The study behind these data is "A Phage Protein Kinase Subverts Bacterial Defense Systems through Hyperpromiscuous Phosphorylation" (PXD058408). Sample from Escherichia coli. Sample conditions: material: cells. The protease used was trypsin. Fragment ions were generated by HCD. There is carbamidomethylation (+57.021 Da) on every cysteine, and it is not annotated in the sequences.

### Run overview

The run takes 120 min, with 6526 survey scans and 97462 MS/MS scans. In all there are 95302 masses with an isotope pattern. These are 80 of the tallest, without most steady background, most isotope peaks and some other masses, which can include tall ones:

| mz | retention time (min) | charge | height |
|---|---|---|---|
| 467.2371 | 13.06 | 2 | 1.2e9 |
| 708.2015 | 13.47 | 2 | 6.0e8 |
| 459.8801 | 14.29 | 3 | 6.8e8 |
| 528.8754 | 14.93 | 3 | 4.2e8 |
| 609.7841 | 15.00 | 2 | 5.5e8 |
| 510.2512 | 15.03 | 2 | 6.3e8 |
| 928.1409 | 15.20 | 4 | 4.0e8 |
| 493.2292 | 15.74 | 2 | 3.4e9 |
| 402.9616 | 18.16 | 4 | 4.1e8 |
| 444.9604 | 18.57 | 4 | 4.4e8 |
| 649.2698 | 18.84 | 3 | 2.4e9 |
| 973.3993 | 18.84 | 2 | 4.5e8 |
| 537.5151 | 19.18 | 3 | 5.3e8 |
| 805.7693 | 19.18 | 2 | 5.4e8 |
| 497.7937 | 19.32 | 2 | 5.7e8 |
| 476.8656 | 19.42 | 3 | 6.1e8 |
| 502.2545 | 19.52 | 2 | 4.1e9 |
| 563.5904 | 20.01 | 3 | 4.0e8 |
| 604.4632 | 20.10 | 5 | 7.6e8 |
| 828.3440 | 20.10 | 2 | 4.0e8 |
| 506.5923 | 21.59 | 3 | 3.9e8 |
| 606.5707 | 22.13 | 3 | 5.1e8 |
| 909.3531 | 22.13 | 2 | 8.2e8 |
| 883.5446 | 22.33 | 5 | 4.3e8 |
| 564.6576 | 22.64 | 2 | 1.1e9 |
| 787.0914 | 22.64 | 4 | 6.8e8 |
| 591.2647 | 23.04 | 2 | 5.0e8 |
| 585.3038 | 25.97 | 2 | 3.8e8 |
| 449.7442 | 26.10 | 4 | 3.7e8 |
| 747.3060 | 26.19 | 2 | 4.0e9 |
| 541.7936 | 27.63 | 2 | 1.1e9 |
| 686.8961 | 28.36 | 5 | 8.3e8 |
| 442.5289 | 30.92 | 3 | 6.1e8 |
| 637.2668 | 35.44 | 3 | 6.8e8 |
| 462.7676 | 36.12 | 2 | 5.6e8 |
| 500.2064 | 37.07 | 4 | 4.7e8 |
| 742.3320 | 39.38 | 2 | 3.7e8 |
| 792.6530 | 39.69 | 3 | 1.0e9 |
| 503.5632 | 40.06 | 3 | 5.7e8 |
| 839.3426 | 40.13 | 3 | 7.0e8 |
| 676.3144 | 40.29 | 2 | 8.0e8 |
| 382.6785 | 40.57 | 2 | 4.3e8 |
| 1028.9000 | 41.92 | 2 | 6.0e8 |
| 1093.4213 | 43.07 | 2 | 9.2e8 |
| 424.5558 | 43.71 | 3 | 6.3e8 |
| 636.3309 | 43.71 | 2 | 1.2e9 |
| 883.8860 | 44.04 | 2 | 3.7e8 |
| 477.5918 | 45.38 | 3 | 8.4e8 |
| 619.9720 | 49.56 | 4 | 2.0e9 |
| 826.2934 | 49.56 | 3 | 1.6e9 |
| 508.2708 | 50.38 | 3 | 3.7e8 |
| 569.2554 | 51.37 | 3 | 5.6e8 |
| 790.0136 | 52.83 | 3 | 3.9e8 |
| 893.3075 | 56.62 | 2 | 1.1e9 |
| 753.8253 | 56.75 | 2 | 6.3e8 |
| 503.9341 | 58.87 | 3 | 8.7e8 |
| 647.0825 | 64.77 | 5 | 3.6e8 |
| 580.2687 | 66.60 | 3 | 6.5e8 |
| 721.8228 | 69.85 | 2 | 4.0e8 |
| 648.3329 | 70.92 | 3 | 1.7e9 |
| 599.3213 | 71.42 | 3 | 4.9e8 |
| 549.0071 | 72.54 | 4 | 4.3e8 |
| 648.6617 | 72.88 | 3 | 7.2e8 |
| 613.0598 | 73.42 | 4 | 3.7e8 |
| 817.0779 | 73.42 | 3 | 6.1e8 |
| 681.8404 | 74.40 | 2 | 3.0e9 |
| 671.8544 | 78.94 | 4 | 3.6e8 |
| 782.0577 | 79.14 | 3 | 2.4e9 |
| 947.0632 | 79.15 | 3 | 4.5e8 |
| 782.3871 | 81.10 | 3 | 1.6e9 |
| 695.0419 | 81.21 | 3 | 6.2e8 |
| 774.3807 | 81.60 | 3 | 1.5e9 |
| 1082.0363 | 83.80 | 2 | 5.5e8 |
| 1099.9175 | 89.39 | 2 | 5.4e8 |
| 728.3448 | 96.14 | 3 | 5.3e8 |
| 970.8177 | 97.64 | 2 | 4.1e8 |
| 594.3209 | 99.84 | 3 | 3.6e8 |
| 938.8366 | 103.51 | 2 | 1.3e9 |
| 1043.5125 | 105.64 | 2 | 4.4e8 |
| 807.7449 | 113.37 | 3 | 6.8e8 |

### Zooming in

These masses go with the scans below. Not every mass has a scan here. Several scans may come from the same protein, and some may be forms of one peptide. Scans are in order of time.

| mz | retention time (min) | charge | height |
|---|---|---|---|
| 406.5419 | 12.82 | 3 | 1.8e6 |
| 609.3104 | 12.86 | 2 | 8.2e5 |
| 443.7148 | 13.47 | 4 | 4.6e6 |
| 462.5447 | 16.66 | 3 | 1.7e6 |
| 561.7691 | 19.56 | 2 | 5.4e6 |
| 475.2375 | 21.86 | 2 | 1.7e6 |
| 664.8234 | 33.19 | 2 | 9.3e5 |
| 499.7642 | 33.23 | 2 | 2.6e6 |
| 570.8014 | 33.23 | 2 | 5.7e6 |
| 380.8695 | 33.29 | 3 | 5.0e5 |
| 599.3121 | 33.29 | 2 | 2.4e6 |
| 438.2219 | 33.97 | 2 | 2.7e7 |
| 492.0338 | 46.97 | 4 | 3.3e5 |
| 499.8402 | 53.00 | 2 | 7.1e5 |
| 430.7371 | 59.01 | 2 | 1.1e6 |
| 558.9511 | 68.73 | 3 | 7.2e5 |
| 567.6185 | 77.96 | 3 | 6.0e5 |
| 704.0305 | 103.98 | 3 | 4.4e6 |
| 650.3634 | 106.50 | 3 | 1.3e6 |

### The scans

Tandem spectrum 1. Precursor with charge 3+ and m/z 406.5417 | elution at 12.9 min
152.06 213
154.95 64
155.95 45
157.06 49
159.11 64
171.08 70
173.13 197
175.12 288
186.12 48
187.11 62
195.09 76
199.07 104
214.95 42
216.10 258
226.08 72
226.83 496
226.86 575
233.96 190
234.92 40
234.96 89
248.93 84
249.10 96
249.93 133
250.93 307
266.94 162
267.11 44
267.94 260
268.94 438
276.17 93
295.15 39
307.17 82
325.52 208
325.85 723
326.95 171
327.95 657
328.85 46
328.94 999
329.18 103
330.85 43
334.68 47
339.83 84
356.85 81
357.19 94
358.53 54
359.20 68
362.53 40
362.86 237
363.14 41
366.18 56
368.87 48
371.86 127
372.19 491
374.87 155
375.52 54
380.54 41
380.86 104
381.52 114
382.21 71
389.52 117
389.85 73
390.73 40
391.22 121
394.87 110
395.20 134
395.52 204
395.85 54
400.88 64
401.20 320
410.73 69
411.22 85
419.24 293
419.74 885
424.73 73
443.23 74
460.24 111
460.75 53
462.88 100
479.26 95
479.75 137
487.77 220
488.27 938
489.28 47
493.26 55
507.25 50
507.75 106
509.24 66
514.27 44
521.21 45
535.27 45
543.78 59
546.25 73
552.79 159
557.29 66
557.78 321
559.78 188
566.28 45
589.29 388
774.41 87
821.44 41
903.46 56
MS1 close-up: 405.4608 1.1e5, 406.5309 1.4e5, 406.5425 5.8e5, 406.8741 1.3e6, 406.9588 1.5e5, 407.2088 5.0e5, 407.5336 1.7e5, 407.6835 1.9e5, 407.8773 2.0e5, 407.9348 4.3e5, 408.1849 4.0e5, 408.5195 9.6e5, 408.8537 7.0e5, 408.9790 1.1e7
Candidate peptides: {"VSQEGKPSETR": "90%"}
Assigned peaks: 175.12: y1, 276.17: y2, 589.29: y5, 295.15: y5(2+), 359.20: y6(2+), 774.41: y7, 903.46: y8, 559.78: y10(2+), 187.11: b2, 443.23: y8-H2O(2+), 507.25: y9-H2O(2+), 507.75: y9-NH3(2+), 159.11: a2

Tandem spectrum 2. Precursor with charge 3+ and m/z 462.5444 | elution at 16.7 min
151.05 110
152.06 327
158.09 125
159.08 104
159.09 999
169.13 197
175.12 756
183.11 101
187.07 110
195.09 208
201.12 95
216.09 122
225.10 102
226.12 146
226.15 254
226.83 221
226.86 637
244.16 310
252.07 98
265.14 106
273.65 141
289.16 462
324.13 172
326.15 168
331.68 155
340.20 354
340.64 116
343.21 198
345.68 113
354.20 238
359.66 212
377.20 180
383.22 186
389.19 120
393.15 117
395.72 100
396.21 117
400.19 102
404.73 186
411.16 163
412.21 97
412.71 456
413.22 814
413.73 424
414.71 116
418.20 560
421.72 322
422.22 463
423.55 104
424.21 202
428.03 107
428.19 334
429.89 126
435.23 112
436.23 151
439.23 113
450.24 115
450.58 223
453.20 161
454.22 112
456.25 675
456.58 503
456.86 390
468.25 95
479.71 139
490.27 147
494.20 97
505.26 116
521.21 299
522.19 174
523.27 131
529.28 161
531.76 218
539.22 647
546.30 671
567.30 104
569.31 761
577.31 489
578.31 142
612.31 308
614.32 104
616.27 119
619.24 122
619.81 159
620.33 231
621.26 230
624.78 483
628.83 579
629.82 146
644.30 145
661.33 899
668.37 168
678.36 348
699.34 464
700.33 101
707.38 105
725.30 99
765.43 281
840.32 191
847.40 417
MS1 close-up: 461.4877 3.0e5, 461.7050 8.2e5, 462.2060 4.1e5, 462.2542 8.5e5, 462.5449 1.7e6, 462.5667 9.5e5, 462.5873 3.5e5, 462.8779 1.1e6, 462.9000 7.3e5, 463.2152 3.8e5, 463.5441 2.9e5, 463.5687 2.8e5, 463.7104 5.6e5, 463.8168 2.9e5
Candidate peptides: {"HGESQWN[Deamidated]KENR": "99%"}
Assigned peaks: 175.12: y1, 289.16: y2, 418.20: y3, 546.30: y4, 273.65: y4(2+), 661.33: y5, 847.40: y6, 424.21: y6(2+), 624.78: y10(2+), 195.09: b2, 324.13: b3, 411.16: b4, 539.22: b5, 725.30: b6, 840.32: b7, 158.09: y1-NH3, 400.19: y3-H2O, 529.28: y4-NH3, 265.14: y4-NH3(2+), 644.30: y5-NH3, 479.71: y7-NH3(2+), 616.27: y10-NH3(2+), 393.15: b4-H2O, 521.21: b5-H2O, 522.19: b5-NH3, 159.09: immonium W

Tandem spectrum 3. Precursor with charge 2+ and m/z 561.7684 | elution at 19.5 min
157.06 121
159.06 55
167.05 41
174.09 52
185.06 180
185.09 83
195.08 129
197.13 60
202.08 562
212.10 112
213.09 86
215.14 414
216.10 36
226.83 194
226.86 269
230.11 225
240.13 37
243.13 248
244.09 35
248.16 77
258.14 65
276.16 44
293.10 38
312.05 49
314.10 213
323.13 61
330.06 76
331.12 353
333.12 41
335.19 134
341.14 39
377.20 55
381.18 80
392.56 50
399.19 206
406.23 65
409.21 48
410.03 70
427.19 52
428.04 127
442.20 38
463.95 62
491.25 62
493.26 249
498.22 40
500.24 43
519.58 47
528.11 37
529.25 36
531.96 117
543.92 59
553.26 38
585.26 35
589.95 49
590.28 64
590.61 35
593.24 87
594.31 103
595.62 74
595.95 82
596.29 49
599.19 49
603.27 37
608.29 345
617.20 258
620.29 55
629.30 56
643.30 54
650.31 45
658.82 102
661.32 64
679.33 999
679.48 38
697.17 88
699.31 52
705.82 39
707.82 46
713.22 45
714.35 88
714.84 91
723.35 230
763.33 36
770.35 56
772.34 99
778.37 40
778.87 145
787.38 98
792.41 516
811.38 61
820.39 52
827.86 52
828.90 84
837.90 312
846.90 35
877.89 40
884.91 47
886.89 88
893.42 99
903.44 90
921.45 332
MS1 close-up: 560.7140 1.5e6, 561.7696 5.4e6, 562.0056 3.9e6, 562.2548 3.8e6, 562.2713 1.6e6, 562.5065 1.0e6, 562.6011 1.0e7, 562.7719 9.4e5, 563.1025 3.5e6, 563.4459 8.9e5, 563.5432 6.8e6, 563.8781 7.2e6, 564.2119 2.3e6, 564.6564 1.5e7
Candidate peptides: {"SNELADSASTK": "99%"}
Assigned peaks: 248.16: y2, 335.19: y3, 406.23: y4, 493.26: y5, 608.29: y6, 679.33: y7, 792.41: y8, 921.45: y9, 202.08: b2, 331.12: b3, 590.28: y6-H2O, 661.32: y7-H2O, 903.44: y9-H2O, 185.06: b2-NH3, 314.10: b3-NH3, 427.19: b4-NH3, 498.22: b5-NH3, 174.09: a2, 553.26: p-NH3(2+)

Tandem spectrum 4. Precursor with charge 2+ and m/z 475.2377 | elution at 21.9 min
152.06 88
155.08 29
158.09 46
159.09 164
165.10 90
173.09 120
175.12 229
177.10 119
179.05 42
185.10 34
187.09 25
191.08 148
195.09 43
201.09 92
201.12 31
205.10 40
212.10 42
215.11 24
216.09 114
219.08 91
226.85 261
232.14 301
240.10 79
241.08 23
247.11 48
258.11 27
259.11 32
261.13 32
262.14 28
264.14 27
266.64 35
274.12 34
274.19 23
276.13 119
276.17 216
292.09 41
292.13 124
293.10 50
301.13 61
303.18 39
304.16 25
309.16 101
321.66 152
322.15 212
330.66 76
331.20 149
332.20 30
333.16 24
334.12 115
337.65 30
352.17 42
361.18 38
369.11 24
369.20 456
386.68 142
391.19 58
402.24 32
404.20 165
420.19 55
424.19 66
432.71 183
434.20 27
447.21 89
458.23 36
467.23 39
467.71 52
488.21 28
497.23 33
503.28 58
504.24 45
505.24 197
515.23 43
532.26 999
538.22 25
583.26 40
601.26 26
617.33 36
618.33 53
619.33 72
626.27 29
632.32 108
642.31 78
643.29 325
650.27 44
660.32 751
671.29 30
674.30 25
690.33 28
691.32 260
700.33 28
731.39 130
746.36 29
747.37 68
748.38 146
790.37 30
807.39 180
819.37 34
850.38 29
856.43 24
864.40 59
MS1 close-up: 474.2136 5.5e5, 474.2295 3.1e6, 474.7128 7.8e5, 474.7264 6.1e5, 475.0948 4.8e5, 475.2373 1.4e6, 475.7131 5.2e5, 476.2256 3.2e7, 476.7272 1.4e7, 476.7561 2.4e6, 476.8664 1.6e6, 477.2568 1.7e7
Candidate peptides: {"SMVETAPSK": "90%"}
Assigned peaks: 331.20: y3, 402.24: y4, 503.28: y5, 632.32: y6, 731.39: y7, 219.08: b2, 601.26: b6-H2O, 191.08: a2
Probably mixed in: SGFQYHGR/2 at m/z 476.23, with 175.12: y1, 232.14: y2, 292.13: b3, 369.20: y3, 420.19: b4, 532.26: y4, 660.32: y5, 807.39: y6

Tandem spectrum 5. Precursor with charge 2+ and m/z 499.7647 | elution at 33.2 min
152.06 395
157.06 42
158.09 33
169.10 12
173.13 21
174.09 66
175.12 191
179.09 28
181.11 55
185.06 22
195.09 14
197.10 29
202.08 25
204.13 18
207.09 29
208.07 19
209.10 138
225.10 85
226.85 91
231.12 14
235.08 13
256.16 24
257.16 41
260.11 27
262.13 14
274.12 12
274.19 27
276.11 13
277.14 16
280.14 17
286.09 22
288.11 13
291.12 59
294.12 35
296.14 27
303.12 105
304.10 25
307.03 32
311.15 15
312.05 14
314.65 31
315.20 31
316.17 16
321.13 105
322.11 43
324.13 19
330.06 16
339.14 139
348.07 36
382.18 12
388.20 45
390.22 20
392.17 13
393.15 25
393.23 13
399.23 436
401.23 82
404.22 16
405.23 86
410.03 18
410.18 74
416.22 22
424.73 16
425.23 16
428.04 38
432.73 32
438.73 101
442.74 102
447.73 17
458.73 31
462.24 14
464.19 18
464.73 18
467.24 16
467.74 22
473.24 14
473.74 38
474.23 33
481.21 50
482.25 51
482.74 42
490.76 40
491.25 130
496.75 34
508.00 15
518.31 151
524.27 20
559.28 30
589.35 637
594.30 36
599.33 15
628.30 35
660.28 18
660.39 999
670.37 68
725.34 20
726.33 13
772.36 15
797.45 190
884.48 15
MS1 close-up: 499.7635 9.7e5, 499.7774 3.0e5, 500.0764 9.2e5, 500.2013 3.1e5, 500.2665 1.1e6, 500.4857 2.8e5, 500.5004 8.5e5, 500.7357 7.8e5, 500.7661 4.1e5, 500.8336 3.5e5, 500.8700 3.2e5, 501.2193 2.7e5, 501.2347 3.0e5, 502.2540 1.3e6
Candidate peptides: {"NSHAAIMVR": "99%"}
Assigned peaks: 175.12: y1, 274.19: y2, 405.23: y3, 518.31: y4, 589.35: y5, 660.39: y6, 797.45: y7, 399.23: y7(2+), 884.48: y8, 442.74: y8(2+), 202.08: b2, 339.14: b3, 410.18: b4, 481.21: b5, 594.30: b6, 725.34: b7, 158.09: y1-NH3, 257.16: y2-NH3, 388.20: y3-NH3, 185.06: b2-NH3, 321.13: b3-H2O, 322.11: b3-NH3, 392.17: b4-H2O, 393.15: b4-NH3, 464.19: b5-NH3, 174.09: a2, 311.15: a3, 382.18: a4, 490.76: p-H2O(2+), 491.25: p-NH3(2+), 181.11: internal HA-CO, 197.10: internal SH-CO, 207.09: internal SH-H2O, 209.10: internal HA, 225.10: internal SH, 231.12: internal MV, 256.16: internal AAI, 280.14: internal HAA, 296.14: internal SHA, 316.17: internal AIM, 393.23: internal HAAI

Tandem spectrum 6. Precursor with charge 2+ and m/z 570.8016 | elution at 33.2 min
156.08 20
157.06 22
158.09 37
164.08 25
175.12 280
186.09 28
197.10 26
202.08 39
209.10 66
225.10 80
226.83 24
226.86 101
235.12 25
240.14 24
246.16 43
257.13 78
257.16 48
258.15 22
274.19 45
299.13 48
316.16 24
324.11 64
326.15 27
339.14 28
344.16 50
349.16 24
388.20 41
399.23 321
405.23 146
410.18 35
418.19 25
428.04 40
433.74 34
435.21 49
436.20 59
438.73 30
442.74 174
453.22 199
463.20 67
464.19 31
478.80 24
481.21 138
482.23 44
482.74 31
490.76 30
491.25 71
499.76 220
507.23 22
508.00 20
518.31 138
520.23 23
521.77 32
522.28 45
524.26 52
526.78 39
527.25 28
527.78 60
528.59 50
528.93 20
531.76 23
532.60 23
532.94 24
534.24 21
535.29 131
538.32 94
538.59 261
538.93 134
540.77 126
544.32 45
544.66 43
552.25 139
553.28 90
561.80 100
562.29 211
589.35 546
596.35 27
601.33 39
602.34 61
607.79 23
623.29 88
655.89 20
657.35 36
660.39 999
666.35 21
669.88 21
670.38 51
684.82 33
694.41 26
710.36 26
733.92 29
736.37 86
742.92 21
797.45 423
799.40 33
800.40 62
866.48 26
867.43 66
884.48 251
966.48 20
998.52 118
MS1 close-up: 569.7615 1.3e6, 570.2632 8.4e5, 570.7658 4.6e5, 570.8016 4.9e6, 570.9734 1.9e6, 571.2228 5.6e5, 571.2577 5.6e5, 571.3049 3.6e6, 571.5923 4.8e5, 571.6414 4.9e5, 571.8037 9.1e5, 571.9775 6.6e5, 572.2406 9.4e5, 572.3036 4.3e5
Relative to scan 5, the neutral mass is about 142.07 Da heavier. The two peak together, so the shorter may have broken off the longer in the ion source. Recurring here: that scan's y3, y4, y5, y6, y7, y7(2+), y8 and y8(2+). Shifted by that mass: that scan's b2 to 344.16 (b4 here), b3 to 481.21 (b5 here), b4 to 552.25 (b6 here), b5 to 623.29 (b7 here), b6 to 736.37 (b8 here).
Candidate peptides: {"AANSHAAIMVR": "99%"}
Assigned peaks: 175.12: y1, 274.19: y2, 405.23: y3, 518.31: y4, 589.35: y5, 660.39: y6, 797.45: y7, 399.23: y7(2+), 884.48: y8, 442.74: y8(2+), 998.52: y9, 499.76: y9(2+), 535.29: y10(2+), 257.13: b3, 344.16: b4, 481.21: b5, 552.25: b6, 623.29: b7, 736.37: b8, 966.48: b10, 158.09: y1-NH3, 257.16: y2-NH3, 388.20: y3-NH3, 433.74: y8-H2O(2+), 490.76: y9-H2O(2+), 491.25: y9-NH3(2+), 326.15: b4-H2O, 463.20: b5-H2O, 464.19: b5-NH3, 534.24: b6-H2O, 453.22: a5, 524.26: a6, 561.80: p-H2O(2+), 562.29: p-NH3(2+), 186.09: internal AN, 197.10: internal SH-CO, 202.08: internal NS, 209.10: internal HA, 225.10: internal SH, 339.14: internal NSH, 410.18: internal ANSH

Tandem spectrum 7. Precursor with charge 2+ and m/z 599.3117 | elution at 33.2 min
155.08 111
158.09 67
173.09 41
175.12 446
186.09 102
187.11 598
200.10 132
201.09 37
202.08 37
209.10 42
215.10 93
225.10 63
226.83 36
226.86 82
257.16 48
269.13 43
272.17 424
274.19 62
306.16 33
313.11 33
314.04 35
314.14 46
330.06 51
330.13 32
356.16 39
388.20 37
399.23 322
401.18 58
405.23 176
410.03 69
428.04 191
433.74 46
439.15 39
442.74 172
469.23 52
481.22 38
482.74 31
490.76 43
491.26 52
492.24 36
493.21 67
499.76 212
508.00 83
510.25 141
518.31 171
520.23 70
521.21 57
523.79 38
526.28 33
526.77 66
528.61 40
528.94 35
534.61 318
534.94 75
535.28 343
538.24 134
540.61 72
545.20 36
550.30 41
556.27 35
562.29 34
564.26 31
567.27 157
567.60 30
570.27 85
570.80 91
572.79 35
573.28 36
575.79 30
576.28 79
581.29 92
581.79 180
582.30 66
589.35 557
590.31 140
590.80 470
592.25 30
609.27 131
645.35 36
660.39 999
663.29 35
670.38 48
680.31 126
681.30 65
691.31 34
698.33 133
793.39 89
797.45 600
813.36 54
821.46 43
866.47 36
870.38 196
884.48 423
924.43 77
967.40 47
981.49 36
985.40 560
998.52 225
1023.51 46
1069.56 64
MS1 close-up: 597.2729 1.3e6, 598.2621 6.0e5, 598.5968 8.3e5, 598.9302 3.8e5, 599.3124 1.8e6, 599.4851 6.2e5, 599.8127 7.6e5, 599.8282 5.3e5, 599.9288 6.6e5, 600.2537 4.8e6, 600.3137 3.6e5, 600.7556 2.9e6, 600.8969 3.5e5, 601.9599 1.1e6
Compared with scan 6, this peptide measures about 57.02 Da heavier. The peaks in common include that scan's y6, y7, y7(2+), y8, y8(2+), y9, y9(2+) and y10(2+). Moved by the same mass: scan 6's b3 to 314.14 (b4 here), b4 to 401.18 (b5 here), b5 to 538.24 (b6 here), b6 to 609.27 (b7 here), b7 to 680.31 (b8 here).
Candidate peptides: {"GAANSHAAIMVR": "99%"}
Assigned peaks: 175.12: y1, 274.19: y2, 405.23: y3, 518.31: y4, 589.35: y5, 660.39: y6, 797.45: y7, 399.23: y7(2+), 884.48: y8, 442.74: y8(2+), 998.52: y9, 499.76: y9(2+), 1069.56: y10, 535.28: y10(2+), 570.80: y11(2+), 200.10: b3, 314.14: b4, 401.18: b5, 538.24: b6, 609.27: b7, 680.31: b8, 793.39: b9, 924.43: b10, 1023.51: b11, 158.09: y1-NH3, 257.16: y2-NH3, 388.20: y3-NH3, 866.47: y8-H2O, 433.74: y8-H2O(2+), 981.49: y9-NH3, 490.76: y9-H2O(2+), 491.26: y9-NH3(2+), 526.28: y10-H2O(2+), 526.77: y10-NH3(2+), 562.29: y11-NH3(2+), 520.23: b6-H2O, 521.21: b6-NH3, 663.29: b8-NH3, 590.31: p-H2O(2+), 590.80: p-NH3(2+), 186.09: internal AN, 202.08: internal NS, 209.10: internal HA, 225.10: internal SH

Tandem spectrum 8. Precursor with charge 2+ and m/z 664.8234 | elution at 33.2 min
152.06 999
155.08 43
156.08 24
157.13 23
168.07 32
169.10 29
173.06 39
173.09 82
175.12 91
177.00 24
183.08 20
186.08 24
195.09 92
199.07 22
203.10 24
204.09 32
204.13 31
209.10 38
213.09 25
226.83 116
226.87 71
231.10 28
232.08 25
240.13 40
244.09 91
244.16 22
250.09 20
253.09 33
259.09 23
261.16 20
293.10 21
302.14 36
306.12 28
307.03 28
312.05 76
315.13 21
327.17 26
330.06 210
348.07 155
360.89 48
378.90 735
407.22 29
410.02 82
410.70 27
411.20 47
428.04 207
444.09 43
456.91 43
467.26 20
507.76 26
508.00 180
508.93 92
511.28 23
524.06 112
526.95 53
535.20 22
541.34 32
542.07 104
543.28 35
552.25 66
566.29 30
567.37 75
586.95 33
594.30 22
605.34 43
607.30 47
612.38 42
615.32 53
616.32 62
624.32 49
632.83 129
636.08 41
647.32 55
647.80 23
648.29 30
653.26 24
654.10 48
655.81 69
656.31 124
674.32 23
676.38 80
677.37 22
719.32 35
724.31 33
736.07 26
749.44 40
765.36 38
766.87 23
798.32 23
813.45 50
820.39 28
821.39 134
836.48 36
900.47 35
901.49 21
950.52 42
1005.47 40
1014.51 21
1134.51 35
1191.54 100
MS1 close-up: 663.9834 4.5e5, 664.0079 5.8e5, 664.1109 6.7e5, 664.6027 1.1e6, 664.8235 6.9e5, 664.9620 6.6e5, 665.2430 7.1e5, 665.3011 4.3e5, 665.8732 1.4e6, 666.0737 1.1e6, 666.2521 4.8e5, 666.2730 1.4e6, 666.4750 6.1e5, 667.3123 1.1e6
Candidate peptides: {"DGAANSHAAIM[Oxidation]VR": "90%"}
Assigned peaks: 175.12: y1, 605.34: y5, 676.38: y6, 813.45: y7, 407.22: y7(2+), 900.47: y8, 1014.51: y9, 507.76: y9(2+), 543.28: y10(2+), 607.30: y12(2+), 173.06: b2, 244.09: b3, 315.13: b4, 653.26: b7, 724.31: b8, 541.34: y5-CH4SO, 612.38: y6-CH4SO, 749.44: y7-CH4SO, 836.48: y8-CH4SO, 950.52: y9-CH4SO, 511.28: y10-CH4SO(2+), 632.83: p-CH4SO(2+), 655.81: p-H2O(2+), 656.31: p-NH3(2+)

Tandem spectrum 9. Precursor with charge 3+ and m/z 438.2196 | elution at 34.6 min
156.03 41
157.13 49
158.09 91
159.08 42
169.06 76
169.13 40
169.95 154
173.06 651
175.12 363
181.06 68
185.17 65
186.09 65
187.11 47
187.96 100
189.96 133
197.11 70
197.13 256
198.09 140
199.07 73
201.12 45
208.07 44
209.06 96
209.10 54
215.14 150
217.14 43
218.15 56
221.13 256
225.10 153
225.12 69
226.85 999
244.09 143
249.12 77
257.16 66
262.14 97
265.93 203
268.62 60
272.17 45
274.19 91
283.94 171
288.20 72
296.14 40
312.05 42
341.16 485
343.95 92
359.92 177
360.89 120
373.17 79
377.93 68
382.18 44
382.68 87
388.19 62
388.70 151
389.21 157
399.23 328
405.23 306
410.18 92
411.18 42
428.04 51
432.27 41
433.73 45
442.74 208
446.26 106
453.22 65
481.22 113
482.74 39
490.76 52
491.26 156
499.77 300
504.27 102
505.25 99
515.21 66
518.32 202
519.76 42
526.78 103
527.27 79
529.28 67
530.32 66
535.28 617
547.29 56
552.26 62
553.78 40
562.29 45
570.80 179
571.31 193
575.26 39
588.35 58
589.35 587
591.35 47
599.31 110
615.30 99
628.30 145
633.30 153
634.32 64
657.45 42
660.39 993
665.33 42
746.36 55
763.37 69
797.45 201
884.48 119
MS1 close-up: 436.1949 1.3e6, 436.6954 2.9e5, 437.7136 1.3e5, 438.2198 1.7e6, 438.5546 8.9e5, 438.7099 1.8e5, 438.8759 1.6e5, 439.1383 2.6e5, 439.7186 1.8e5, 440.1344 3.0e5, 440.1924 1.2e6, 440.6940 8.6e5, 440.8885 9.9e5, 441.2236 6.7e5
Relative to scan 8, this peptide measures about 16.00 Da lighter. Recurring here: that scan's b2, b3 and y1. Moved by the same mass, divided by the ion's charge: scan 8's y5 to 589.35, y6 to 660.39, y7 to 797.45, y7(2+) to 399.23, y8 to 884.48.
Candidate peptides: {"DGAANSHAAIMVR": "99%"}
Assigned peaks: 175.12: y1, 274.19: y2, 405.23: y3, 518.32: y4, 589.35: y5, 660.39: y6, 797.45: y7, 399.23: y7(2+), 884.48: y8, 442.74: y8(2+), 499.77: y9(2+), 535.28: y10(2+), 570.80: y11(2+), 599.31: y12(2+), 173.06: b2, 244.09: b3, 158.09: y1-NH3, 257.16: y2-NH3, 433.73: y8-H2O(2+), 490.76: y9-H2O(2+), 491.26: y9-NH3(2+), 562.29: y11-NH3(2+), 186.09: internal AN, 197.11: internal SH-CO, 209.10: internal HA, 225.10: internal SH, 296.14: internal SHA, 410.18: internal ANSH, 571.31: y11(2+)+i

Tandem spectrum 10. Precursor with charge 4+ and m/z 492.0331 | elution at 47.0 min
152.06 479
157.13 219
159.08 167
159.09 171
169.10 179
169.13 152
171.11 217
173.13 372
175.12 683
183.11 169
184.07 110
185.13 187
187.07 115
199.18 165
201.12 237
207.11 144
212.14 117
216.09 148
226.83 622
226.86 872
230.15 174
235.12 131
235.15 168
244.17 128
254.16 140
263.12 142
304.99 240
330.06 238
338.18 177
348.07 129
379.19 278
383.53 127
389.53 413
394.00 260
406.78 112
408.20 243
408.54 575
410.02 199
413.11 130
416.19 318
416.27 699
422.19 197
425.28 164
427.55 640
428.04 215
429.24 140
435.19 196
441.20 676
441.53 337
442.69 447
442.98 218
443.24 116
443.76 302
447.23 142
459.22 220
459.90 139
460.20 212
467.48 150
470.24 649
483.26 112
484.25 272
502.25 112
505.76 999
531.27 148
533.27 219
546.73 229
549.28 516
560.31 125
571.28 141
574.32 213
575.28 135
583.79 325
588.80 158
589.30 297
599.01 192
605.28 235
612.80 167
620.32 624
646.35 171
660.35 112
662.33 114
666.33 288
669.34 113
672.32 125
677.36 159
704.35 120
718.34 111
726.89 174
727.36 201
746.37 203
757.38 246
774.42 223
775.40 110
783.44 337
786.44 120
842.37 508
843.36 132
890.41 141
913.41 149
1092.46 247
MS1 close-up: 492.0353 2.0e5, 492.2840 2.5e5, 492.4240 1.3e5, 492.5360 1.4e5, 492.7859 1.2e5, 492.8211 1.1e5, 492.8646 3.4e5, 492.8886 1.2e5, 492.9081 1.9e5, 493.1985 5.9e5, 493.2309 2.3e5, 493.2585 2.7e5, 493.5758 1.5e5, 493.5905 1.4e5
Candidate peptides: {"AVTKLVLVRHGESQWNK": "90%"}
Assigned peaks: 447.23: y3, 662.33: y5, 571.28: y9(2+), 677.36: y11(2+), 726.89: y12(2+), 783.44: y13(2+), 599.01: y15(3+), 171.11: b2, 416.19: y7-NH3(2+), 774.42: y13-H2O(2+), 244.17: a3, 159.09: immonium W

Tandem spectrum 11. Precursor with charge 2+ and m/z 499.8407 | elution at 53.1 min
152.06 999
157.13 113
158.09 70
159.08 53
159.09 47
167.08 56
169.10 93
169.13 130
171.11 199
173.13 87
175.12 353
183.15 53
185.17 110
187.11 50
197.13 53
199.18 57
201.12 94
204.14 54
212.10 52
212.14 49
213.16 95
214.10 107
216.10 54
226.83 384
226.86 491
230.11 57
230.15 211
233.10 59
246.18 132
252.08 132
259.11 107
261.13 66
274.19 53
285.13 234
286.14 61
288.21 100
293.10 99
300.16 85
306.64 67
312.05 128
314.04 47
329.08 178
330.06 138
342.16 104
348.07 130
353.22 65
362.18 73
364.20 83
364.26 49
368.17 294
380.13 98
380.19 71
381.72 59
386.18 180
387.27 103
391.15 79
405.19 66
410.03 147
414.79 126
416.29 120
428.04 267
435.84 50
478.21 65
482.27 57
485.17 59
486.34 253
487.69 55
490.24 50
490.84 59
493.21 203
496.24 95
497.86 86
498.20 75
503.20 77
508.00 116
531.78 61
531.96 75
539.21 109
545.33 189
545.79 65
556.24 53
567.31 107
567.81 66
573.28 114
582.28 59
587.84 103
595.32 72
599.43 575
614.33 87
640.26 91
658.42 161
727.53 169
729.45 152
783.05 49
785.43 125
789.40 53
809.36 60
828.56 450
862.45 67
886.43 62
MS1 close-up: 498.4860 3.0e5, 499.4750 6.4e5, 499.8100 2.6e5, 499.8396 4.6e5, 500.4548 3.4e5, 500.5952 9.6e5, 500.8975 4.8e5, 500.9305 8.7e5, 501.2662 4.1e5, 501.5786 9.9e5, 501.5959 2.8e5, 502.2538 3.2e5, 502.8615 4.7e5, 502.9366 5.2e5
Candidate peptides: {"AVTKLVLVR": "99%"}
Assigned peaks: 175.12: y1, 274.19: y2, 387.27: y3, 486.34: y4, 599.43: y5, 727.53: y6, 364.26: y6(2+), 828.56: y7, 414.79: y7(2+), 171.11: b2, 158.09: y1-NH3, 490.84: p-H2O(2+)

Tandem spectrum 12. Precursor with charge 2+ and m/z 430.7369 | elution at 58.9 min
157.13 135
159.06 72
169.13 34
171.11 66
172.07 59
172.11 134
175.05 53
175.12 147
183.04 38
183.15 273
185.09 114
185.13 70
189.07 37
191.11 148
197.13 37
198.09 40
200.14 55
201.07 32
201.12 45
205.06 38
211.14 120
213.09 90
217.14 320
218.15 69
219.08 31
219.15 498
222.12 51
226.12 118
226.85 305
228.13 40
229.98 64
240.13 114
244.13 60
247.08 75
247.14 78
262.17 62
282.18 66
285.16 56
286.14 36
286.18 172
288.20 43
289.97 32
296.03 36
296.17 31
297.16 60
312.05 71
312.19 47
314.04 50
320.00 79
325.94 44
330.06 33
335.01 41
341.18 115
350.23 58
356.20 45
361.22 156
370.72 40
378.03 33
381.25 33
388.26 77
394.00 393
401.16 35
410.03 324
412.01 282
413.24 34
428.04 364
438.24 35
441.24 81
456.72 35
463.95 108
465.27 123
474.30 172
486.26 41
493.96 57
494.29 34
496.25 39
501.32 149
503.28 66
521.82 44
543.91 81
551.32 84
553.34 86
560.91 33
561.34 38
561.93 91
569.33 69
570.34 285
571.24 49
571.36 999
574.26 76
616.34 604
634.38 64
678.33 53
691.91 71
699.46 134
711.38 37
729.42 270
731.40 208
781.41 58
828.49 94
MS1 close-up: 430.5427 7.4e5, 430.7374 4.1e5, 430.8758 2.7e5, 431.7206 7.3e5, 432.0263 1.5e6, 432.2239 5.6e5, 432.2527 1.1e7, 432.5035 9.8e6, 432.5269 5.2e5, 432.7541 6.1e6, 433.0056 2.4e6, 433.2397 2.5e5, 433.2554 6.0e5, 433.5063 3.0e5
Candidate peptides: {"MLDNVLR": "90%"}
Assigned peaks: 175.12: y1, 288.20: y2, 501.32: y4, 616.34: y5, 729.42: y6, 217.14: a2

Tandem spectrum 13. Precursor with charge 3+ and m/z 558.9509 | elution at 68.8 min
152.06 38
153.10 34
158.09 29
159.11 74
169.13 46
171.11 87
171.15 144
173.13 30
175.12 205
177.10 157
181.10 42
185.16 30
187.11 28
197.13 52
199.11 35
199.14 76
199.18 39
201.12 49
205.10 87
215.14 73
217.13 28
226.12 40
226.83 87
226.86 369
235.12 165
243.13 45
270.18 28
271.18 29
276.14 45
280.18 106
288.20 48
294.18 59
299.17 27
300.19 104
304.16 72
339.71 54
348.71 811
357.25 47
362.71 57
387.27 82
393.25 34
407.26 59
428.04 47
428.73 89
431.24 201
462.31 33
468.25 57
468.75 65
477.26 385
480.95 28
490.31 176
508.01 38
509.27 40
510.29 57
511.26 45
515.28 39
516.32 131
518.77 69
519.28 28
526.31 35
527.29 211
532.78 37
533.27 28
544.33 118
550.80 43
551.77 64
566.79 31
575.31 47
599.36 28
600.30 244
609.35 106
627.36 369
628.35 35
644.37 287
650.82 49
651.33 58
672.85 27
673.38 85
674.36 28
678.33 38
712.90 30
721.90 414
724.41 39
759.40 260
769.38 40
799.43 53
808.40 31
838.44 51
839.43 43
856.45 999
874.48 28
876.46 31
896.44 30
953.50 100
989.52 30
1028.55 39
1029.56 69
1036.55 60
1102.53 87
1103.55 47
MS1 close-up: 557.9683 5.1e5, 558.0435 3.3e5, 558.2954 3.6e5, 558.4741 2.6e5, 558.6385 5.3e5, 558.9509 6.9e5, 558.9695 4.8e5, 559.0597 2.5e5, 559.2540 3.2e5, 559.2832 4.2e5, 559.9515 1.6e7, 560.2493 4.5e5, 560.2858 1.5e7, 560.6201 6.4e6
Candidate peptides: {"GFAVTPPELTKDDER": "90%"}
Assigned peaks: 175.12: y1, 304.16: y2, 1102.53: y9, 551.77: y9(2+), 600.30: y10(2+), 650.82: y11(2+), 205.10: b2, 276.14: b3, 158.09: y1-NH3, 177.10: a2, 651.33: y11(2+)+i

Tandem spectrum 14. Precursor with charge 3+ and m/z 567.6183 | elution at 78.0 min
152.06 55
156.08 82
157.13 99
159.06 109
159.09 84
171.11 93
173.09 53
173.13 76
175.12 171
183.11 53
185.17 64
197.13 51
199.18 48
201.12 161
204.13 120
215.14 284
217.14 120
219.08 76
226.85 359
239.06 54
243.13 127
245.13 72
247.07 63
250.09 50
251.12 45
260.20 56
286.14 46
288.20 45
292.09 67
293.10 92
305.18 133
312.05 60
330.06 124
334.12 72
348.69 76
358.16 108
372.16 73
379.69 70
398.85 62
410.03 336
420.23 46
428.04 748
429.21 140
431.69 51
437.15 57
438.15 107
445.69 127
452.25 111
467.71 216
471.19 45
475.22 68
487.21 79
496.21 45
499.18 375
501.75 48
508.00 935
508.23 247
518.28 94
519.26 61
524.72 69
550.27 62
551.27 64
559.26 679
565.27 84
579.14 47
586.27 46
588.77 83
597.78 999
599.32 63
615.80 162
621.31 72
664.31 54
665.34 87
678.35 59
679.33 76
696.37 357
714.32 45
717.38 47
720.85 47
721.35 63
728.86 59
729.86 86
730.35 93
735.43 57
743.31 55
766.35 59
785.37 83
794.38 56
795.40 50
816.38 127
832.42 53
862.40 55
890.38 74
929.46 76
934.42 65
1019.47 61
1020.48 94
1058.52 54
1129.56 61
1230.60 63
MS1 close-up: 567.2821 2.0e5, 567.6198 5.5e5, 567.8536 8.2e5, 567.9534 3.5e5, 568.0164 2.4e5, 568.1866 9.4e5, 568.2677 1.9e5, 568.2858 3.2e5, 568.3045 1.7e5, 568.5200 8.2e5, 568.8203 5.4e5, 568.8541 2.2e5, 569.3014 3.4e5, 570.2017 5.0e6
Candidate peptides: {"LEEVTAELHQMCLK": "90%"}
Assigned peaks: 260.20: y2, 420.23: y3, 551.27: y4, 679.33: y5, 816.38: y6, 929.46: y7, 1058.52: y8, 1129.56: y9, 565.27: y9(2+), 1230.60: y10, 615.80: y10(2+), 665.34: y11(2+), 729.86: y12(2+), 794.38: y13(2+), 243.13: b2, 720.85: y12-H2O(2+), 721.35: y12-NH3(2+), 785.37: y13-H2O(2+), 215.14: a2, 730.35: y12(2+)+i

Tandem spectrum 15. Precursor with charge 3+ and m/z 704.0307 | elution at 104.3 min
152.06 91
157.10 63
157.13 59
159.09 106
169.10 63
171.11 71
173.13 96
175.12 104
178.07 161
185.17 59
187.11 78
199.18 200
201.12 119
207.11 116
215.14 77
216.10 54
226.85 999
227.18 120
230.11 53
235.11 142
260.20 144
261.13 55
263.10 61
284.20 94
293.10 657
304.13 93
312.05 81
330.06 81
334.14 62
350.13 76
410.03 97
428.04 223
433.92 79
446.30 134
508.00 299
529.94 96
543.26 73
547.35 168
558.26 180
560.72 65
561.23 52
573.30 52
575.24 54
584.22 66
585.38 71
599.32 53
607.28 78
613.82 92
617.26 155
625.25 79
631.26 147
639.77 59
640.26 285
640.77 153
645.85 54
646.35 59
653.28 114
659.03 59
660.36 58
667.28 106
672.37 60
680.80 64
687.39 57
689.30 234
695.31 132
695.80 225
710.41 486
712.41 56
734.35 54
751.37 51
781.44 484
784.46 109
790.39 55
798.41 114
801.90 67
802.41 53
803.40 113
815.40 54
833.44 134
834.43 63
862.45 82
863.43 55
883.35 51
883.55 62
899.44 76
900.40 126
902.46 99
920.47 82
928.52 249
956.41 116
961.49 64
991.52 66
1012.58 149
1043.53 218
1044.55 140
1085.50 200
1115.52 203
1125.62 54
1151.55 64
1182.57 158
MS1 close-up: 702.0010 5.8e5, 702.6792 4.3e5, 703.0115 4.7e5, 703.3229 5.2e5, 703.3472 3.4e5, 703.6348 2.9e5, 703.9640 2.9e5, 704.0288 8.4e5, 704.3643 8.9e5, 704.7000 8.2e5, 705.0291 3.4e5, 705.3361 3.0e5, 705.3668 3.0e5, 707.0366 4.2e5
Candidate peptides: {"LLKEEGYSFDFAYTSVLK": "99%"}
Assigned peaks: 260.20: y2, 446.30: y4, 547.35: y5, 710.41: y6, 781.44: y7, 928.52: y8, 1043.53: y9, 227.18: b2, 833.44: b7, 920.47: b8, 1182.57: b10, 215.14: y4-NH3(2+), 902.46: b8-H2O, 199.18: a2, 334.14: internal DFA, 350.13: internal EGY

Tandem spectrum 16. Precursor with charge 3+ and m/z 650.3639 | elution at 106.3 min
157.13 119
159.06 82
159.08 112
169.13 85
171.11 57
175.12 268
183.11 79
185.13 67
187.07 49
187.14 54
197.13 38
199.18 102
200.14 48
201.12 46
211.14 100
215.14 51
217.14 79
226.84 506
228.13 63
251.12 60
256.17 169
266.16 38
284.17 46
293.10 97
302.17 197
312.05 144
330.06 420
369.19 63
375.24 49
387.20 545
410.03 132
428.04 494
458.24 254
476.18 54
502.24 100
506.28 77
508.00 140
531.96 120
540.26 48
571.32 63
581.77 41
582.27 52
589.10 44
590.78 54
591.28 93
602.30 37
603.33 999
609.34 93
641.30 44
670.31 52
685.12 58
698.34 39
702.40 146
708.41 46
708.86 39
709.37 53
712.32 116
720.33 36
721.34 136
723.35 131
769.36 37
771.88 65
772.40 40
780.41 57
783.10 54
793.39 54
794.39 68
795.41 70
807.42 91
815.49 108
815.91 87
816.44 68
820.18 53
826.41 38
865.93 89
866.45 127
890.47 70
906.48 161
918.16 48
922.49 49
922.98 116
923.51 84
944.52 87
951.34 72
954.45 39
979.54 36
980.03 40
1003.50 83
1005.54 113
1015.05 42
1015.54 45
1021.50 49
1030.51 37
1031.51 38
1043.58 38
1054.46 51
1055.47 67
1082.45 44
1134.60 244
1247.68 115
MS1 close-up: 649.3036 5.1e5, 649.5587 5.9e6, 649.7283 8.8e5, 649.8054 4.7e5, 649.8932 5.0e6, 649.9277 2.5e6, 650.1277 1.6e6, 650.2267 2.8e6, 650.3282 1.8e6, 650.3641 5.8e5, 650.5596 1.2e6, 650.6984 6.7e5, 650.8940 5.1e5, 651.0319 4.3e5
Candidate peptides: {"LMASHPGLVVELVPMVTR": "98%"}
Assigned peaks: 175.12: y1, 375.24: y3, 506.28: y4, 603.33: y5, 302.17: y5(2+), 702.40: y6, 815.49: y7, 944.52: y8, 1043.58: y9, 540.26: b5, 807.42: b8, 906.48: b9, 1005.54: b10, 1134.60: b11, 1247.68: b12, 217.14: a2

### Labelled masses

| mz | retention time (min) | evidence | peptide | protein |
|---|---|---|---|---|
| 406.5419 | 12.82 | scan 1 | VSQEGKPSETR | rluC |
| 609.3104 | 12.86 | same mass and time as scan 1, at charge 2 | VSQEGKPSETR | rluC |
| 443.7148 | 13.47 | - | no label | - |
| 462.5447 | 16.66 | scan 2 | HGESQWN[Deamidated]KENR | gpmA |
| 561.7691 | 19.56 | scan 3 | SNELADSASTK | - |
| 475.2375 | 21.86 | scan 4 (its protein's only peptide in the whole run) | SMVETAPSK | pstB (rests on one peptide) |
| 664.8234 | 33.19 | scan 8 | DGAANSHAAIM[Oxidation]VR | ptsP |
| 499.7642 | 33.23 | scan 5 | NSHAAIMVR | ptsP |
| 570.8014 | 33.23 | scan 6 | AANSHAAIMVR | ptsP |
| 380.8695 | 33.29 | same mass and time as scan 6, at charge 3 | AANSHAAIMVR | ptsP |
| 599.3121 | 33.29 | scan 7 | GAANSHAAIMVR | ptsP |
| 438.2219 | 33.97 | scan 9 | DGAANSHAAIMVR | ptsP |
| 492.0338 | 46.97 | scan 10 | AVTKLVLVRHGESQWNK | gpmA |
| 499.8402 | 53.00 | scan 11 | AVTKLVLVR | gpmA |
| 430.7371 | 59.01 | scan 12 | MLDNVLR | hemC |
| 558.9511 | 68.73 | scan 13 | GFAVTPPELTKDDER | gpmA |
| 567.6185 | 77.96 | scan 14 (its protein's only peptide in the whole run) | LEEVTAELHQMCLK | ygiC (rests on one peptide) |
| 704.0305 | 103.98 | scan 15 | LLKEEGYSFDFAYTSVLK | gpmA |
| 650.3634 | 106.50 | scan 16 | LMASHPGLVVELVPMVTR | hemC |

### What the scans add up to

- Scans 2, 10, 11, 13 and 15: 5 peptides of 2,3-bisphosphoglycerate-dependent phosphoglycerate mutase (gpmA, P62709). These scans cover residues 2-21, 44-61 and 118-132 of its 250 residues.
- Scans 5, 6, 7, 8 and 9: 4 peptides of Phosphoenolpyruvate-dependent phosphotransferase system (ptsP, P37177). These scans cover residues 350-362 of its 748 residues.
- Scans 12 and 16: 2 peptides of Porphobilinogen deaminase (hemC, Q8XAP3). These scans cover residues 1-7 and 27-44 of its 313 residues.